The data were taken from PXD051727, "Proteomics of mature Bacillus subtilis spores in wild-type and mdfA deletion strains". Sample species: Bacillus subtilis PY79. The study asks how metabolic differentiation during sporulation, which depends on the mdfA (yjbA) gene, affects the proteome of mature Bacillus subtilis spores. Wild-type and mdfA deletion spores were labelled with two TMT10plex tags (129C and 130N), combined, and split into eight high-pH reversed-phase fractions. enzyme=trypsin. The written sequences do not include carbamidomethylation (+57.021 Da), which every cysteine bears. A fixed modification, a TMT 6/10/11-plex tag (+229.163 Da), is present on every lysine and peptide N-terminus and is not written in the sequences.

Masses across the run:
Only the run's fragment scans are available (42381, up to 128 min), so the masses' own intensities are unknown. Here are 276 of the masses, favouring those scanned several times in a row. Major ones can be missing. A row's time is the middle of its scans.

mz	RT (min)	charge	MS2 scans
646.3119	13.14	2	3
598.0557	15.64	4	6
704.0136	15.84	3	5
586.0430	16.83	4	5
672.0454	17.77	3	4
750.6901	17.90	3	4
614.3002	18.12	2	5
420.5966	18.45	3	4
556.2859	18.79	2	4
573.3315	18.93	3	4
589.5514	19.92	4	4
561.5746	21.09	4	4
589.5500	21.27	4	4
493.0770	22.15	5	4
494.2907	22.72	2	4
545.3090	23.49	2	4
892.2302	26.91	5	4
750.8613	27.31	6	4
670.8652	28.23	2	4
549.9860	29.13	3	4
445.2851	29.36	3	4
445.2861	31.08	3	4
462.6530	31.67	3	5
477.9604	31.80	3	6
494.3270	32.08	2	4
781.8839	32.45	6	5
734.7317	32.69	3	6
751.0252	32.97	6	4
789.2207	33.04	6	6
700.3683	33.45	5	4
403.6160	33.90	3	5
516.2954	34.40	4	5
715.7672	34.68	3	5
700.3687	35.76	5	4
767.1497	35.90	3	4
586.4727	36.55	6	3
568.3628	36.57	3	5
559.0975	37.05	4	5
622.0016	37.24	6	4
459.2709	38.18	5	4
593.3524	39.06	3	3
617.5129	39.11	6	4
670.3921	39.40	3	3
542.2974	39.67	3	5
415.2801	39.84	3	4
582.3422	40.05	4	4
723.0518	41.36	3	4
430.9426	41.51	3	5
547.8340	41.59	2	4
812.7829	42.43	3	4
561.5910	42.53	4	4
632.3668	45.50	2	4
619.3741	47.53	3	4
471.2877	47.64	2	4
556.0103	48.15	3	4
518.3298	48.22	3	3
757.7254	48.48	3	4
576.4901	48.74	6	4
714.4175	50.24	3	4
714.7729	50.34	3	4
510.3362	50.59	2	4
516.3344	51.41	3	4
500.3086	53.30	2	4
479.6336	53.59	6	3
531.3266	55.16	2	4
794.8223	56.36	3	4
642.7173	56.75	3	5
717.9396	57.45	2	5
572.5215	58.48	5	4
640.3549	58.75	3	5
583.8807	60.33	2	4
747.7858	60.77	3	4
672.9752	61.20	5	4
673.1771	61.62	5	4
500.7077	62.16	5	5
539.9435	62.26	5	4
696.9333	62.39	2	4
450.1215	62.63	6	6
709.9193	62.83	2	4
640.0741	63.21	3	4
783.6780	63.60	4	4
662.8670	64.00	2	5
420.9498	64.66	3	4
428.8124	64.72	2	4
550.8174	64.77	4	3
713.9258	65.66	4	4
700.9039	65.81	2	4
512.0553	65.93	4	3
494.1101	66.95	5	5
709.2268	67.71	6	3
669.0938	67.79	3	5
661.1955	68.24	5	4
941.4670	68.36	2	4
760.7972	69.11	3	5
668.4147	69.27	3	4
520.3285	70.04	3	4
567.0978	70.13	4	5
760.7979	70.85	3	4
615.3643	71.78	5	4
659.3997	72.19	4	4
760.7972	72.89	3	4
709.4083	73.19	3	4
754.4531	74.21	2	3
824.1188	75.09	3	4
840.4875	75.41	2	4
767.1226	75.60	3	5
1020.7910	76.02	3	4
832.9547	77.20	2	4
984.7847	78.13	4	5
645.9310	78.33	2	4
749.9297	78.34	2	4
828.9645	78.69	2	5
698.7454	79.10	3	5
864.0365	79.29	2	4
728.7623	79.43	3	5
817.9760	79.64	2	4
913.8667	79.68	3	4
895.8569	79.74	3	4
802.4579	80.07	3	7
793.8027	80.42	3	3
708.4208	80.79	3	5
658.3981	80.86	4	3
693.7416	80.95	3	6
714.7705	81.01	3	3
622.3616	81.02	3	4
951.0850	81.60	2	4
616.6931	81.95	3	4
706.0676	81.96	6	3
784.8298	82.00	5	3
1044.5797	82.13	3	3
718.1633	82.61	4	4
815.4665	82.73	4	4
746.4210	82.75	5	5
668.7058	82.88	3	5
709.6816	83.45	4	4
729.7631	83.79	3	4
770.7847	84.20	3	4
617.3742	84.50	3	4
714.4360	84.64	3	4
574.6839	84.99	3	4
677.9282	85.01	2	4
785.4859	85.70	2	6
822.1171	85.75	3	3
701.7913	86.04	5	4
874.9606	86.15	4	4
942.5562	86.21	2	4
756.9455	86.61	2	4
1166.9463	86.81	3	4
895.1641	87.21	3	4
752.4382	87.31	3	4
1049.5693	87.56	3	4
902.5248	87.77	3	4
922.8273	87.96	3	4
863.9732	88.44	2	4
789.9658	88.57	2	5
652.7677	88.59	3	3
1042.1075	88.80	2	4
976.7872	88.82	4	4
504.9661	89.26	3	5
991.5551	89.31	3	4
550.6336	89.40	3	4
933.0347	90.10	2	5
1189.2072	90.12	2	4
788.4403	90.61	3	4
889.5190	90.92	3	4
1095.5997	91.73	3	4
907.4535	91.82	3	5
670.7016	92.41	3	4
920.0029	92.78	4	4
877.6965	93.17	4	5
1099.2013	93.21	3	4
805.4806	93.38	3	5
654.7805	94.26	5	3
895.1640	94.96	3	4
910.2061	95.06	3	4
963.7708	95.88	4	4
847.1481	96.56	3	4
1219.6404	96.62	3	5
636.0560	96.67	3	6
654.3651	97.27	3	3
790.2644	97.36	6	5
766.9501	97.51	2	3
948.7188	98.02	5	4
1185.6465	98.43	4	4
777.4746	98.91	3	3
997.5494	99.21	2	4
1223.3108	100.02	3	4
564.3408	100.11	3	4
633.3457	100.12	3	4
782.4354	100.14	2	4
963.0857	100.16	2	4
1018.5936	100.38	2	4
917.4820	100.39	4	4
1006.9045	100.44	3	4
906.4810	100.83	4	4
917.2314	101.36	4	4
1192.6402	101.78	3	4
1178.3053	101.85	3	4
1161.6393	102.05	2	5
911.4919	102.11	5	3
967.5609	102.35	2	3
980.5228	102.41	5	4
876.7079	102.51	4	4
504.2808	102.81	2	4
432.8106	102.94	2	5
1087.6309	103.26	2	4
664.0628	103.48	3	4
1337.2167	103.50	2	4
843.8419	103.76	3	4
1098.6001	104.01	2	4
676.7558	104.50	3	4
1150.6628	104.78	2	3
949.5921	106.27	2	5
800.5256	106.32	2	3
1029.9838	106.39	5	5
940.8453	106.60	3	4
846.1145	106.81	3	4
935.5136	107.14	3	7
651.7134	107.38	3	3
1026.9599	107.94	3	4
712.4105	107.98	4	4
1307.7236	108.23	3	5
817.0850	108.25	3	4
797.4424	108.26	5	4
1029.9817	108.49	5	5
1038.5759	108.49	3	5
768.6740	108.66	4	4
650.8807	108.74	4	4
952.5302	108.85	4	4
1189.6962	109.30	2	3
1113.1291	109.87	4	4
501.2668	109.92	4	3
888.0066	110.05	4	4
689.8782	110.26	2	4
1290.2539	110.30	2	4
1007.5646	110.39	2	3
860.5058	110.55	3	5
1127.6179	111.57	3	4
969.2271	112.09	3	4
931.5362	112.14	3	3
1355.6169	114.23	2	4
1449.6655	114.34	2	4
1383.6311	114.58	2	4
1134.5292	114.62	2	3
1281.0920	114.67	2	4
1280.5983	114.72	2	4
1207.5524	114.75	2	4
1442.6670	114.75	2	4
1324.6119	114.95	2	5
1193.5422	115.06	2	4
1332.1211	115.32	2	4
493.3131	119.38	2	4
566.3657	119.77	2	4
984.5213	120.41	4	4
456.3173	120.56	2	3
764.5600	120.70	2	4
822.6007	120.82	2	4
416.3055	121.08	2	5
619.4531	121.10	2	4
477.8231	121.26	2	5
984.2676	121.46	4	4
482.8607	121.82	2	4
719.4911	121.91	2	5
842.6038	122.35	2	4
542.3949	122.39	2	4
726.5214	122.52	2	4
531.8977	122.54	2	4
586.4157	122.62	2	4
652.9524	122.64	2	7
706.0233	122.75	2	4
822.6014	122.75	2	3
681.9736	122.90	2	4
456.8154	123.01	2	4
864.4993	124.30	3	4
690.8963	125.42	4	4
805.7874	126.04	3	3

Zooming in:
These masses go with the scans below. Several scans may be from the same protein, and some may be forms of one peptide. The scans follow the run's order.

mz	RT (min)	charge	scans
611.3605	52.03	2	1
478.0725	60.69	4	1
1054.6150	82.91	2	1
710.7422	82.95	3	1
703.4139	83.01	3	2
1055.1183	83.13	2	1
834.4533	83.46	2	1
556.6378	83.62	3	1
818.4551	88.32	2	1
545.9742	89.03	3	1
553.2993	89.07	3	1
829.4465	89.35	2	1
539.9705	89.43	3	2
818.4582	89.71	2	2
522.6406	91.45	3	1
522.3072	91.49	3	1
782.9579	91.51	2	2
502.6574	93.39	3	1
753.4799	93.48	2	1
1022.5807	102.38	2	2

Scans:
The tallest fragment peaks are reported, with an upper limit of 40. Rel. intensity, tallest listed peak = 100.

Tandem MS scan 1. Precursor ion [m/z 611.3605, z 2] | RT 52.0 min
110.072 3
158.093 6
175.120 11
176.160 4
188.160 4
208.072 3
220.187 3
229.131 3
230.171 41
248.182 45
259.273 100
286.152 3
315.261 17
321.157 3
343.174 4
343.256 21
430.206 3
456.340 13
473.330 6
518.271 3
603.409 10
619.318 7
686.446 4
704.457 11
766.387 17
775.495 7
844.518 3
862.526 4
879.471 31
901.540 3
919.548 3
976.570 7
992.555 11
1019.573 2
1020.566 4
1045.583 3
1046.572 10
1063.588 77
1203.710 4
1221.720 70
Candidates: {"IIFTASGGAR": "99%"}
From: Acetyl-coenzyme A carboxylase carboxyl transferase subunit beta (accD, C0SP93)
Fragment ions: 158.093 is y1-17 | 175.120 is y1 | 229.131 is y2-17 | 230.171 is cleaved tag | 286.152 is y3-17 | 315.261 is a1 | 343.174 is y4-17 | 343.256 is b1 | 430.206 is y5-17 | 456.340 is b2 | 518.271 is y6 | 603.409 is b3 | 619.318 is y7 | 686.446 is b4-18 | 704.457 is b4 | 766.387 is y8 | 775.495 is b5 | 844.518 is b6-18 | 862.526 is b6 | 879.471 is y9 | 901.540 is b7-18 | 919.548 is b7 | 976.570 is b8 | 1221.720 is parent

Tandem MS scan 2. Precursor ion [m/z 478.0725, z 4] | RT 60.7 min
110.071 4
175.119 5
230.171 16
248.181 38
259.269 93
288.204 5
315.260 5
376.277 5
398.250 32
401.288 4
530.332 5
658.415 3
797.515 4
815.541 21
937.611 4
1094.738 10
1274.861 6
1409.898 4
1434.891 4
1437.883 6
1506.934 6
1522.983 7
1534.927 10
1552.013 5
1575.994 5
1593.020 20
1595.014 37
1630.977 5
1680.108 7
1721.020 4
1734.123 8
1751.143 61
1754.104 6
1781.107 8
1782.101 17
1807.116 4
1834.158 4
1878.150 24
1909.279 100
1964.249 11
Candidates: {"LKDIFTKK": "90%"}
From: Acetyl-coenzyme A carboxylase carboxyl transferase subunit beta (accD, C0SP93)
Fragment ions: 230.171 is cleaved tag | 315.260 is a1 | 376.277 is y1 | 797.515 is b3-18 | 815.541 is b3 | 1094.738 is y5

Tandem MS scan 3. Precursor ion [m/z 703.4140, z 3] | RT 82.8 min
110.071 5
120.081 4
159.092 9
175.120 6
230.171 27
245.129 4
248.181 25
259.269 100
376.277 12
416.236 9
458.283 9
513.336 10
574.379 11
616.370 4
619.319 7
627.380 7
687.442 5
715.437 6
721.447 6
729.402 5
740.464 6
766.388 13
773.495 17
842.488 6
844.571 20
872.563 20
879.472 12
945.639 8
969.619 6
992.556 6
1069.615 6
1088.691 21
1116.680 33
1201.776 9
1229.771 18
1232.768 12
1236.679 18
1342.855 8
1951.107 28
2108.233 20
Against scan 1, the neutral mass is about 886.51 Da heavier. Recurring here: scan 1's y1, y7, y8 and y9. Moved by the same mass: that scan's b1 to 1229.771 (b7 here), b2 to 1342.855 (b8 here).
Candidates: {"ADKVPFIIFTASGGAR": "99%"}
From: Acetyl-coenzyme A carboxylase carboxyl transferase subunit beta (accD, C0SP93)
Fragment ions: 120.081 is Imm-F | 175.120 is y1 | 230.171 is cleaved tag | 416.236 is b2 | 619.319 is y7 | 766.388 is y8 | 773.495 is b3 | 844.571 is a4 | 872.563 is b4 | 879.472 is y9 | 969.619 is b5 | 992.556 is y10 | 1088.691 is a6 | 1116.680 is b6 | 1201.776 is a7 | 1229.771 is b7 | 1236.679 is y12 | 1342.855 is b8 | 2108.233 is parent

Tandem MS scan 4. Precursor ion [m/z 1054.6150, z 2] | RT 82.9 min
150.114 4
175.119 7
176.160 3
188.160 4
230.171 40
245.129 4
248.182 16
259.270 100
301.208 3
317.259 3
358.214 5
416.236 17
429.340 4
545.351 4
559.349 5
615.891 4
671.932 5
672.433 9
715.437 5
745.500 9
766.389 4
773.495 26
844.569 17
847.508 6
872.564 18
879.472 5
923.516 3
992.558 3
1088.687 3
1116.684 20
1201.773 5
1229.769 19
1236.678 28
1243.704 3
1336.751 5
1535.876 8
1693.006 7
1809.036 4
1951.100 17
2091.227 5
Same neutral mass as scan 3, at another charge and at about the same time. Recurring here: that scan's b4, b6, b7, y1, y8, y9, y10 and y12.
Candidates: {"ADKVPFIIFTASGGAR": "99%"}
From: Acetyl-coenzyme A carboxylase carboxyl transferase subunit beta (accD, C0SP93)
Fragment ions: 175.119 is y1 | 230.171 is cleaved tag | 301.208 is b1 | 358.214 is internal PFI | 416.236 is b2 | 671.932 is b8(2+) | 745.500 is a3 | 766.389 is y8 | 773.495 is b3 | 844.569 is a4 | 872.564 is b4 | 879.472 is y9 | 992.558 is y10 | 1088.687 is a6 | 1116.684 is b6 | 1201.773 is a7 | 1229.769 is b7 | 1236.678 is y12 | 1693.006 is y14

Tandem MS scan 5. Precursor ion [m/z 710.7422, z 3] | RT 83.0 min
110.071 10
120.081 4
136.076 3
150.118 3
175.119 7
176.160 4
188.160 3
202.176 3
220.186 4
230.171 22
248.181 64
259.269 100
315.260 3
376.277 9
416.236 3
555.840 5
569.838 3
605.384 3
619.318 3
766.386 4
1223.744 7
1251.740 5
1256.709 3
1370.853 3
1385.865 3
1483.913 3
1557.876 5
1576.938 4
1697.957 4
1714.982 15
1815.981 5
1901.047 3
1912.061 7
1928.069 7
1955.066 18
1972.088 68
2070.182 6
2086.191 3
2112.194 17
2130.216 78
Candidates: not identified

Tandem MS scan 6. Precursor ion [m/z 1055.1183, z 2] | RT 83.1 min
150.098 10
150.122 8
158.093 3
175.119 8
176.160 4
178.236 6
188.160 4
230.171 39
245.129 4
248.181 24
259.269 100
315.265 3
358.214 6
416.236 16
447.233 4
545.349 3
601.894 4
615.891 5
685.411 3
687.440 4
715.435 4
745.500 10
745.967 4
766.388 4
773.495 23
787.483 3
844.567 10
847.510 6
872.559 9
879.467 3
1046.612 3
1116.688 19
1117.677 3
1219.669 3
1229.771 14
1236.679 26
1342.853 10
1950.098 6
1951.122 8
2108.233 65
Candidates: {"ADKVPFIIFTASGGAR as its M+1 isotope": "99%"}
From: Acetyl-coenzyme A carboxylase carboxyl transferase subunit beta (accD, C0SP93)
Fragment ions: 158.093 is y1-17 | 175.119 is y1 | 230.171 is cleaved tag | 358.214 is internal PFI | 416.236 is b2 | 447.233 is y5 | 745.500 is a3 | 766.388 is y8 | 773.495 is b3 | 787.483 is b10-17(2+) | 844.567 is a4 | 872.559 is b4 | 879.467 is y9 | 1116.688 is b6 | 1229.771 is b7 | 1236.679 is y12 | 1342.853 is b8 | 2108.233 is parent

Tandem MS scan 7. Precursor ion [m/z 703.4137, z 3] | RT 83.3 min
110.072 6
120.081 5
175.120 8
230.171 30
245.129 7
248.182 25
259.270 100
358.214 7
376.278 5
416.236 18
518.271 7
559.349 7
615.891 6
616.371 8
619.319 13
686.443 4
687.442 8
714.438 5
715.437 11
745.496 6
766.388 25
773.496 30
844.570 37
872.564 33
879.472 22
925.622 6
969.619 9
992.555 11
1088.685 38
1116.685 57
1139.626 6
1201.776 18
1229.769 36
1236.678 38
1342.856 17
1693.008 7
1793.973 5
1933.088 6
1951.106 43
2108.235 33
The same precursor as scan 3 and at about the same time. Recurring here: that scan's b7, b8, y1, y7, y8, y9, y10 and y12.
Candidates: {"ADKVPFIIFTASGGAR": "99%"}
From: Acetyl-coenzyme A carboxylase carboxyl transferase subunit beta (accD, C0SP93)
Fragment ions: 120.081 is Imm-F | 175.120 is y1 | 230.171 is cleaved tag | 245.129 is internal PF | 358.214 is internal PFI | 416.236 is b2 | 518.271 is y6 | 619.319 is y7 | 745.496 is a3 | 766.388 is y8 | 773.496 is b3 | 844.570 is a4 | 872.564 is b4 | 879.472 is y9 | 969.619 is b5 | 992.555 is y10 | 1088.685 is a6 | 1116.685 is b6 | 1139.626 is y11 | 1201.776 is a7 | 1229.769 is b7 | 1236.678 is y12 | 1342.856 is b8 | 1693.008 is y14 | 2108.235 is parent

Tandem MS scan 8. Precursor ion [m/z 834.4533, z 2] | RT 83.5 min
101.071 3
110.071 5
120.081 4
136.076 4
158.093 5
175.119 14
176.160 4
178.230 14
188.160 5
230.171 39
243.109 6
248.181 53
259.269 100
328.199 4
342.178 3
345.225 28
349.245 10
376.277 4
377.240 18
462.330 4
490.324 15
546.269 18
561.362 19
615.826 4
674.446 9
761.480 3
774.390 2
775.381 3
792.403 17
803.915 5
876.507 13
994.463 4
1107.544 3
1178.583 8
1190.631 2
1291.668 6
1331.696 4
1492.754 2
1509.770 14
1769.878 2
Candidates: {"FLALSDQTW[Dioxidation]GLR": "90%"}
From: DNA-directed RNA polymerase subunit delta (rpoE, P12464)
Fragment ions: 101.071 is Imm-Q | 120.081 is Imm-F | 158.093 is y1-17 | 175.119 is y1 | 230.171 is cleaved tag | 328.199 is y3-17 | 345.225 is y3 | 349.245 is a1 | 377.240 is b1 | 462.330 is a2 | 490.324 is b2 | 546.269 is y4-17 | 561.362 is b3 | 674.446 is b4 | 761.480 is b5 | 774.390 is y6-18 | 775.381 is y6-17 | 792.403 is y6 | 876.507 is b6 | 994.463 is y8 | 1107.544 is y9 | 1178.583 is y10 | 1291.668 is y11

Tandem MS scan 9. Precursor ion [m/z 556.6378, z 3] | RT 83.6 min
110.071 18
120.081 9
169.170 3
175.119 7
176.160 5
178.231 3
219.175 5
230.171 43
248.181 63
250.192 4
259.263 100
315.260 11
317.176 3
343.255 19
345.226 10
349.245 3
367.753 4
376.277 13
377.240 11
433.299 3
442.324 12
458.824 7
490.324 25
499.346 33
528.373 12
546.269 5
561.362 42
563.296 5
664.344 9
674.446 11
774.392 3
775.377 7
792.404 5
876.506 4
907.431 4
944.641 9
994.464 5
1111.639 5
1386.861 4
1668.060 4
The same neutral mass as scan 8, at another charge and at about the same time. The peaks in common include scan 8's b2, b3, b4, b6, y1, y3, y6 and y8.
Candidates: {"FLALSDQTW[Dioxidation]GLR": "90%"}
From: DNA-directed RNA polymerase subunit delta (rpoE, P12464)
Fragment ions: 120.081 is Imm-F | 175.119 is y1 | 230.171 is cleaved tag | 345.226 is y3 | 349.245 is a1 | 377.240 is b1 | 490.324 is b2 | 546.269 is y4-17 | 561.362 is b3 | 563.296 is y4 | 664.344 is y5 | 674.446 is b4 | 774.392 is y6-18 | 775.377 is y6-17 | 792.404 is y6 | 876.506 is b6 | 907.431 is y7 | 994.464 is y8

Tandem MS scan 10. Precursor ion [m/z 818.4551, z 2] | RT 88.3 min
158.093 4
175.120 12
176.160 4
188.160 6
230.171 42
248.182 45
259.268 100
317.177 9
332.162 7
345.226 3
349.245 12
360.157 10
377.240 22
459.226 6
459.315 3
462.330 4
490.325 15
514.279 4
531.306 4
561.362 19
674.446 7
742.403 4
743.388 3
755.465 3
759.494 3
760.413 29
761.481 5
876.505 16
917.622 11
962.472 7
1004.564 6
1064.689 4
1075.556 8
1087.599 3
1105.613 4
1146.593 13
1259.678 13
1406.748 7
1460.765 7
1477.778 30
Compared with scan 9, the neutral mass is about 32.00 Da lighter. Recurring here: that scan's b1, b2, b3, b4, b6, y1 and y3. Shifted by that mass: scan 9's y4 to 531.306, y6 to 760.413, y8 to 962.472.
Candidates: {"FLALSDQTWGLR": "99%"}
From: DNA-directed RNA polymerase subunit delta (rpoE, P12464)
Fragment ions: 158.093 is y1-17 | 175.120 is y1 | 230.171 is cleaved tag | 345.226 is y3 | 349.245 is a1 | 377.240 is b1 | 462.330 is a2 | 490.325 is b2 | 514.279 is y4-17 | 531.306 is y4 | 561.362 is b3 | 674.446 is b4 | 742.403 is y6-18 | 743.388 is y6-17 | 760.413 is y6 | 761.481 is b5 | 876.505 is b6 | 962.472 is y8 | 1004.564 is b7 | 1075.556 is y9 | 1087.599 is b8-18 | 1105.613 is b8 | 1146.593 is y10 | 1259.678 is y11

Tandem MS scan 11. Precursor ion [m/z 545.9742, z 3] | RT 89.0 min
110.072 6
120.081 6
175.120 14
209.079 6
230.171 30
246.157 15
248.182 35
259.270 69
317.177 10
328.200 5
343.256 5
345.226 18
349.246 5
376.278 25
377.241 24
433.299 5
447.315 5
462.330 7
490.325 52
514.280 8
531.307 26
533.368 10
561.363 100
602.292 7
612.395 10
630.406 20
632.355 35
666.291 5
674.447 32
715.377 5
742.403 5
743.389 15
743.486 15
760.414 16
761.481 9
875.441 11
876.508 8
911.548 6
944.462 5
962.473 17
The same neutral mass as scan 10, at another charge. Shared peaks include scan 10's b4, b5, b6, y1, y3, y4, y6 and y8.
Candidates: {"FLALSDQTWGLR": "99%"}
From: DNA-directed RNA polymerase subunit delta (rpoE, P12464)
Fragment ions: 120.081 is Imm-F | 175.120 is y1 | 230.171 is cleaved tag | 328.200 is y3-17 | 345.226 is y3 | 349.246 is a1 | 377.241 is b1 | 462.330 is a2 | 490.325 is b2 | 514.280 is y4-17 | 531.307 is y4 | 533.368 is a3 | 561.363 is b3 | 632.355 is y5 | 674.447 is b4 | 742.403 is y6-18 | 743.389 is y6-17 | 760.414 is y6 | 761.481 is b5 | 875.441 is y7 | 876.508 is b6 | 944.462 is y8-18 | 962.473 is y8

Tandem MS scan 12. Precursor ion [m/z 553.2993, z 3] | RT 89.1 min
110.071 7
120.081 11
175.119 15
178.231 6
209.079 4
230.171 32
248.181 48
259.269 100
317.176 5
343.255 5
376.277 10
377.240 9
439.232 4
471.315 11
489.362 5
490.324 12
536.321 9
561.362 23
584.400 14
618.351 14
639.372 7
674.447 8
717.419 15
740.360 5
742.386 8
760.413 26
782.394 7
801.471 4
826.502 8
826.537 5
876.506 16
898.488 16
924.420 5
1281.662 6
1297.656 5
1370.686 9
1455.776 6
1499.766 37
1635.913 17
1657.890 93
Compared with scan 11, the neutral mass is about 21.98 Da heavier. Recurring here: scan 11's b1, b2, b3, b4, y1 and y6. Shifted by that mass: that scan's b6 to 898.488.
Candidates: {"FLALSDQTWGLR + a sodium ion in place of a proton (+21.982 Da) (site open)": "90%"}
From: DNA-directed RNA polymerase subunit delta (rpoE, P12464)
Fragment ions: 120.081 is Imm-F | 175.119 is y1 | 230.171 is cleaved tag | 377.240 is b1 | 490.324 is b2 | 561.362 is b3 | 674.447 is b4 | 760.413 is y6 | 898.488 is b6 | 1281.662 is y11 | 1370.686 is b10 | 1657.890 is parent

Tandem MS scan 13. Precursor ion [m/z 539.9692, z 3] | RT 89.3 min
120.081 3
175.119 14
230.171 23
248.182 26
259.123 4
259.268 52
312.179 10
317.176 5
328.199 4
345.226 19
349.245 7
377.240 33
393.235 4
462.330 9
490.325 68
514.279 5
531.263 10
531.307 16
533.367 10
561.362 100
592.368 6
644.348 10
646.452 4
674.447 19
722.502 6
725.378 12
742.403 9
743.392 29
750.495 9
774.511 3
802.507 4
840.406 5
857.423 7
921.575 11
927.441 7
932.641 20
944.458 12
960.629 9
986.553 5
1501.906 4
Candidates: {"FLALSDQT[Dehydrated]WGLR": "45%", "FLALSD[Dehydrated]QTWGLR": "35%", "none of these": "20%"}
Localization is not certain.
From: DNA-directed RNA polymerase subunit delta (rpoE, P12464)
Fragment ions (first sequence): 120.081 is Imm-F | 175.119 is y1 | 230.171 is cleaved tag | 328.199 is y3-17 | 345.226 is y3 | 349.245 is a1 | 377.240 is b1 | 462.330 is a2 | 490.325 is b2 | 514.279 is y4-17 | 531.307 is y4 | 533.367 is a3 | 561.362 is b3 | 646.452 is a4 | 674.447 is b4 | 725.378 is y6-17 | 742.403 is y6 | 840.406 is y7-17 | 857.423 is y7 | 927.441 is y8-17 | 944.458 is y8 | 986.553 is b7-18

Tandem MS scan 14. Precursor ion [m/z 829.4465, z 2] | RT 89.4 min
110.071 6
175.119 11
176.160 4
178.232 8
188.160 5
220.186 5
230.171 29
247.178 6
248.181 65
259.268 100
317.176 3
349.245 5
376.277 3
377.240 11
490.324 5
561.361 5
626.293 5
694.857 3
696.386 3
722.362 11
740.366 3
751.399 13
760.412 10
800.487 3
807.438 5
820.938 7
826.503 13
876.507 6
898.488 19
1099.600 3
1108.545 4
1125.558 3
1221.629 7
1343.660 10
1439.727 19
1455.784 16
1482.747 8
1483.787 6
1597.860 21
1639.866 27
Candidates: {"FLALSDQTWGLR, carrying a sodium ion in place of a proton (+21.982 Da) at an undetermined site": "40%", "none of these": "60%"}
From: DNA-directed RNA polymerase subunit delta (rpoE, P12464), if the peptide is right
Fragment ions: 175.119 is y1 | 230.171 is cleaved tag | 349.245 is a1 | 377.240 is b1 | 490.324 is b2 | 561.361 is b3 | 760.412 is y6 | 820.938 is parent-17(2+) | 898.488 is b6 | 1455.784 is a11 | 1483.787 is b11

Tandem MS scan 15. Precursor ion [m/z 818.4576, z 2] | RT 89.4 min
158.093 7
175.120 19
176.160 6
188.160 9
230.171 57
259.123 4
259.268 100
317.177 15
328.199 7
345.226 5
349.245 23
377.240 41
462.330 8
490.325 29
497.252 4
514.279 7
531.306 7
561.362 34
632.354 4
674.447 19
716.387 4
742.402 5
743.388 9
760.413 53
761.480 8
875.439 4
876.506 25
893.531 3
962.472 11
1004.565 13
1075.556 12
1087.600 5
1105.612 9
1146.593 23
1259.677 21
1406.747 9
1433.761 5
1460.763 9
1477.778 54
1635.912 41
The same neutral mass as scan 11, in a different charge state and at about the same time. Shared peaks include that scan's b6, y1, y3, y4, y5, y6, y7 and y8.
Candidates: {"FLALSDQTWGLR": "99%"}
From: DNA-directed RNA polymerase subunit delta (rpoE, P12464)
Fragment ions: 158.093 is y1-17 | 175.120 is y1 | 230.171 is cleaved tag | 328.199 is y3-17 | 345.226 is y3 | 349.245 is a1 | 377.240 is b1 | 462.330 is a2 | 490.325 is b2 | 514.279 is y4-17 | 531.306 is y4 | 561.362 is b3 | 632.354 is y5 | 674.447 is b4 | 742.402 is y6-18 | 743.388 is y6-17 | 760.413 is y6 | 761.480 is b5 | 875.439 is y7 | 876.506 is b6 | 962.472 is y8 | 1004.565 is b7 | 1075.556 is y9 | 1087.600 is b8-18 | 1105.612 is b8 | 1146.593 is y10 | 1259.677 is y11 | 1635.912 is parent

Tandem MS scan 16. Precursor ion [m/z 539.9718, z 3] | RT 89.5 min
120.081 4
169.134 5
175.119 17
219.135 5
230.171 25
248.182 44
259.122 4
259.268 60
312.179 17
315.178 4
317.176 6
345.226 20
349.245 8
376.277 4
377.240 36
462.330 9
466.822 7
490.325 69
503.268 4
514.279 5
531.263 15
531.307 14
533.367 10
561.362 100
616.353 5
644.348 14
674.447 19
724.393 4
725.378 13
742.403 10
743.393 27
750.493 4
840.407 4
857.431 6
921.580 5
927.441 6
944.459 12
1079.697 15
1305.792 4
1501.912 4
Compared with scan 10, the neutral mass is about 18.00 Da lighter. The peaks in common include that scan's b1, b2, b3, b4, y1, y3 and y4. Shifted by that mass: that scan's y6 to 742.403, y8 to 944.459.
Candidates: {"FLALSDQT[Dehydrated]WGLR": "85%", "none of these": "15%"}
From: DNA-directed RNA polymerase subunit delta (rpoE, P12464)
Fragment ions: 120.081 is Imm-F | 175.119 is y1 | 230.171 is cleaved tag | 345.226 is y3 | 349.245 is a1 | 377.240 is b1 | 462.330 is a2 | 490.325 is b2 | 514.279 is y4-17 | 531.307 is y4 | 533.367 is a3 | 561.362 is b3 | 674.447 is b4 | 724.393 is y6-18 | 725.378 is y6-17 | 742.403 is y6 | 840.407 is y7-17 | 857.431 is y7 | 927.441 is y8-17 | 944.459 is y8

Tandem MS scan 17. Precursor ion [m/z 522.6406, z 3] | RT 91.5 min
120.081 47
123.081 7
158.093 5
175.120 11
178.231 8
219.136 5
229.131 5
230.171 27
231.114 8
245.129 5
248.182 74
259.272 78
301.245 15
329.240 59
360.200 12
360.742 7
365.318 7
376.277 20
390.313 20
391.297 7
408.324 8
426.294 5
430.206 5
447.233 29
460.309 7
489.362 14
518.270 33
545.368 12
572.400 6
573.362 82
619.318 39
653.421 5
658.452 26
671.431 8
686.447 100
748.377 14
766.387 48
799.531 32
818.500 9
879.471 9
Candidates: {"VPFIIFTASGGAR as its M+1 isotope": "99%"}
From: Acetyl-coenzyme A carboxylase carboxyl transferase subunit beta (accD, C0SP93)
Fragment ions: 120.081 is Imm-F | 158.093 is y1-17 | 175.120 is y1 | 229.131 is y2-17 | 230.171 is cleaved tag | 245.129 is internal PF | 301.245 is a1 | 329.240 is b1 | 360.200 is y4 | 426.294 is b2 | 430.206 is y5-17 | 447.233 is y5 | 518.270 is y6 | 545.368 is a3 | 573.362 is b3 | 619.318 is y7 | 658.452 is a4 | 686.447 is b4 | 748.377 is y8-18 | 766.387 is y8 | 799.531 is b5 | 879.471 is y9

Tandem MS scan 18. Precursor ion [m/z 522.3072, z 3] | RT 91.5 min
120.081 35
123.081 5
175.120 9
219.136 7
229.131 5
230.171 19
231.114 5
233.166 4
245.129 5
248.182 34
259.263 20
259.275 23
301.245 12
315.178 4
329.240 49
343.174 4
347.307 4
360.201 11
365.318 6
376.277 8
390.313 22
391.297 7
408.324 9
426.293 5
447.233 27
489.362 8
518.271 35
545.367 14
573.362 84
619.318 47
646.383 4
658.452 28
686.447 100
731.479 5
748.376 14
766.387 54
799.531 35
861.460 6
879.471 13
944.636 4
Compared with scan 1, the neutral mass is about 343.19 Da heavier. Shared peaks include scan 1's y1, y6, y7, y8 and y9. Shifted by that mass: scan 1's b1 to 686.447 (b4 here), b2 to 799.531 (b5 here).
Candidates: {"VPFIIFTASGGAR": "99%"}
From: Acetyl-coenzyme A carboxylase carboxyl transferase subunit beta (accD, C0SP93)
Fragment ions: 120.081 is Imm-F | 175.120 is y1 | 229.131 is y2-17 | 230.171 is cleaved tag | 245.129 is internal PF | 301.245 is a1 | 329.240 is b1 | 343.174 is y4-17 | 360.201 is y4 | 426.293 is b2 | 447.233 is y5 | 518.271 is y6 | 545.367 is a3 | 573.362 is b3 | 619.318 is y7 | 658.452 is a4 | 686.447 is b4 | 748.376 is y8-18 | 766.387 is y8 | 799.531 is b5 | 861.460 is y9-18 | 879.471 is y9

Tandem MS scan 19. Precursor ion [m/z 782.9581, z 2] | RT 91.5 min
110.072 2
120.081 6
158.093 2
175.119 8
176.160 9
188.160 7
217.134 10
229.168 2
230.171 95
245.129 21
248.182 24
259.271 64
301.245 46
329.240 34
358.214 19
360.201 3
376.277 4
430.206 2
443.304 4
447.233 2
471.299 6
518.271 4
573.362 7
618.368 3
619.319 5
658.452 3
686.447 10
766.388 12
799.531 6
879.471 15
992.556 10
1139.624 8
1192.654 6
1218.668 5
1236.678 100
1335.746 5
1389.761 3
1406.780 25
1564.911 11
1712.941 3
Same neutral mass as scan 18, in a different charge state and at about the same time. Recurring here: scan 18's b5, y1, y4, y5, y6, y7, y8 and y9.
Candidates: {"VPFIIFTASGGAR": "99%"}
From: Acetyl-coenzyme A carboxylase carboxyl transferase subunit beta (accD, C0SP93)
Fragment ions: 120.081 is Imm-F | 158.093 is y1-17 | 175.119 is y1 | 217.134 is internal PF-28 | 230.171 is cleaved tag | 245.129 is internal PF | 301.245 is a1 | 329.240 is b1 | 358.214 is internal PFI | 360.201 is y4 | 430.206 is y5-17 | 447.233 is y5 | 471.299 is internal PFII | 518.271 is y6 | 573.362 is b3 | 618.368 is internal PFIIF | 619.319 is y7 | 658.452 is a4 | 686.447 is b4 | 766.388 is y8 | 799.531 is b5 | 879.471 is y9 | 992.556 is y10 | 1139.624 is y11 | 1218.668 is y12-18 | 1236.678 is y12 | 1564.911 is parent

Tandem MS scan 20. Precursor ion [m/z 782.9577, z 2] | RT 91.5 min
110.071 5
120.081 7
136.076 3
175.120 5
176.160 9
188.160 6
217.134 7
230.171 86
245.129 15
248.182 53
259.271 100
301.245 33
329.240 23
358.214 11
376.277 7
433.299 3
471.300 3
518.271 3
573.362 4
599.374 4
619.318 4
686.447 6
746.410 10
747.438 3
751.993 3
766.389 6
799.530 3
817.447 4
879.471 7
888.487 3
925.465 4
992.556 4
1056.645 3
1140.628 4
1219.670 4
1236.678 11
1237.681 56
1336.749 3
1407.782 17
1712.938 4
Same precursor as scan 19 and at about the same time. The peaks in common include scan 19's b5, y1, y6, y7, y8, y9, y10 and y12.
Candidates: {"VPFIIFTASGGAR": "99%"}
From: Acetyl-coenzyme A carboxylase carboxyl transferase subunit beta (accD, C0SP93)
Fragment ions: 120.081 is Imm-F | 175.120 is y1 | 230.171 is cleaved tag | 301.245 is a1 | 329.240 is b1 | 358.214 is internal PFI | 471.300 is internal PFII | 518.271 is y6 | 573.362 is b3 | 619.318 is y7 | 686.447 is b4 | 766.389 is y8 | 799.530 is b5 | 879.471 is y9 | 992.556 is y10 | 1236.678 is y12

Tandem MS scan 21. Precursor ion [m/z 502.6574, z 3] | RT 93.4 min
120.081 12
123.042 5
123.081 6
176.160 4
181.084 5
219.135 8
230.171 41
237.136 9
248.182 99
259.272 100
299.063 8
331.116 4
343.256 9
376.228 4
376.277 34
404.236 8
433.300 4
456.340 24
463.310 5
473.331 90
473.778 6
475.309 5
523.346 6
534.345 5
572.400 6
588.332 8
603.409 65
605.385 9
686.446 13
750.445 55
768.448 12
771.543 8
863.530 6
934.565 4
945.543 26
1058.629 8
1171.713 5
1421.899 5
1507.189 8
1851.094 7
Candidates: {"LIFM[Oxidation]IAVPK": "99%"}
From: PTS system mannose-specific EIIBCA component (manP, O31645)
Fragment ions: 120.081 is Imm-F | 230.171 is cleaved tag | 343.256 is b1 | 376.277 is y1 | 456.340 is b2 | 473.331 is y2 | 572.400 is y3 | 603.409 is b3 | 686.446 is b4-64 | 750.445 is b4 | 863.530 is b5 | 934.565 is b6

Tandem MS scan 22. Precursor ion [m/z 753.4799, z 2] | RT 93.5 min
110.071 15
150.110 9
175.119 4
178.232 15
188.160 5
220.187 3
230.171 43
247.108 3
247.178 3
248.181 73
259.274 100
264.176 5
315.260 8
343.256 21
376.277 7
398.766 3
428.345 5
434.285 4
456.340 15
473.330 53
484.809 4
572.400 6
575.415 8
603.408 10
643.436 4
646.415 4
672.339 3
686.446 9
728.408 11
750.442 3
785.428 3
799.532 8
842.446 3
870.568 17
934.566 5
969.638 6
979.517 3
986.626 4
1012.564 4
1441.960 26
Same neutral mass as scan 21, at another charge and at about the same time. Shared peaks include that scan's b1, b2, b3, b4, b6, y1, y2 and y3.
Candidates: {"LIFM[Oxidation]IAVPK": "99%"}
From: PTS system mannose-specific EIIBCA component (manP, O31645)
Fragment ions: 230.171 is cleaved tag | 315.260 is a1 | 343.256 is b1 | 376.277 is y1 | 428.345 is a2 | 456.340 is b2 | 473.330 is y2 | 572.400 is y3 | 575.415 is a3 | 603.408 is b3 | 643.436 is y4 | 686.446 is b4-64 | 750.442 is b4 | 799.532 is b5-64 | 870.568 is b6-64 | 934.566 is b6 | 969.638 is b7-64 | 986.626 is y7-64

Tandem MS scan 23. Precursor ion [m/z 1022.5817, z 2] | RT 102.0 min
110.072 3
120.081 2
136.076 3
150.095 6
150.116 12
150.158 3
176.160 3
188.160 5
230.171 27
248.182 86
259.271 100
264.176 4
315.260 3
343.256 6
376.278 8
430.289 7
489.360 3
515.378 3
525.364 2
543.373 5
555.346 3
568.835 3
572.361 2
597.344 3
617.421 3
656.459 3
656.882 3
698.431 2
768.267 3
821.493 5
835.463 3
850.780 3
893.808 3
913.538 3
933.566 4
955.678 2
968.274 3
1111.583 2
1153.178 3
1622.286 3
Candidates: {"ISILYNLYCGELK": "99%"}
From: Regulatory protein RapK (rapK, O34930)
Fragment ions: 136.076 is Imm-Y | 230.171 is cleaved tag | 315.260 is a1 | 343.256 is b1 | 376.278 is y1 | 430.289 is b2 | 489.360 is y2 | 515.378 is a3 | 525.364 is b3-18 | 543.373 is b3 | 656.459 is b4 | 835.463 is y5 | 933.566 is b6

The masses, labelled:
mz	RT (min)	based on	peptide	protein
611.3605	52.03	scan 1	IIFTASGGAR	accD
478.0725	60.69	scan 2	LKDIFTKK	accD
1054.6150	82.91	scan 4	ADKVPFIIFTASGGAR	accD
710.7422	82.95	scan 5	unlabelled	-
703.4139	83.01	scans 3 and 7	ADKVPFIIFTASGGAR	accD
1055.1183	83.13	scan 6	ADKVPFIIFTASGGAR as its M+1 isotope	accD
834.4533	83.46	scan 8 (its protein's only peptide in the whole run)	FLALSDQTW[Dioxidation]GLR	rpoE (rests on one peptide)
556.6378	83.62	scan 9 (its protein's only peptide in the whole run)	FLALSDQTW[Dioxidation]GLR	rpoE (rests on one peptide)
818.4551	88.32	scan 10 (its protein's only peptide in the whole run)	FLALSDQTWGLR	rpoE (rests on one peptide)
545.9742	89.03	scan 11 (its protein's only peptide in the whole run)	FLALSDQTWGLR	rpoE (rests on one peptide)
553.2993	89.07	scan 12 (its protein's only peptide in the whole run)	FLALSDQTWGLR with a sodium ion in place of a proton (+21.982 Da); the site is not settled	rpoE (rests on one peptide)
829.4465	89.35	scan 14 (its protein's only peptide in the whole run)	FLALSDQTWGLR and a sodium ion in place of a proton (+21.982 Da), position not fixed by the fragments (only a guess)	rpoE, if the peptide is right (rests on one peptide)
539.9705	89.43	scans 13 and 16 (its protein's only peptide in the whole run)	FLALSDQT[Dehydrated]WGLR	rpoE (rests on one peptide)
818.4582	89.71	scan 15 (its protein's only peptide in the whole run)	FLALSDQTWGLR	rpoE (rests on one peptide)
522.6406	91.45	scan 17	VPFIIFTASGGAR as its M+1 isotope	accD
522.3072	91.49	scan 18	VPFIIFTASGGAR	accD
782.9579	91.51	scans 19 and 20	VPFIIFTASGGAR	accD
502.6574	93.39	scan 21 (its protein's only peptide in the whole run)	LIFM[Oxidation]IAVPK	manP (rests on one peptide)
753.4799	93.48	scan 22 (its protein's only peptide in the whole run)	LIFM[Oxidation]IAVPK	manP (rests on one peptide)
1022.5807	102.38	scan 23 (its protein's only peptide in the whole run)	ISILYNLYCGELK	rapK (rests on one peptide)

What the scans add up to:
- Scans 1, 2, 3, 4, 6, 7, 17, 18, 19 and 20: 4 peptides of Acetyl-coenzyme A carboxylase carboxyl transferase subunit beta (accD, C0SP93). These scans cover residues 2-9 and 153-168 of its 290 residues.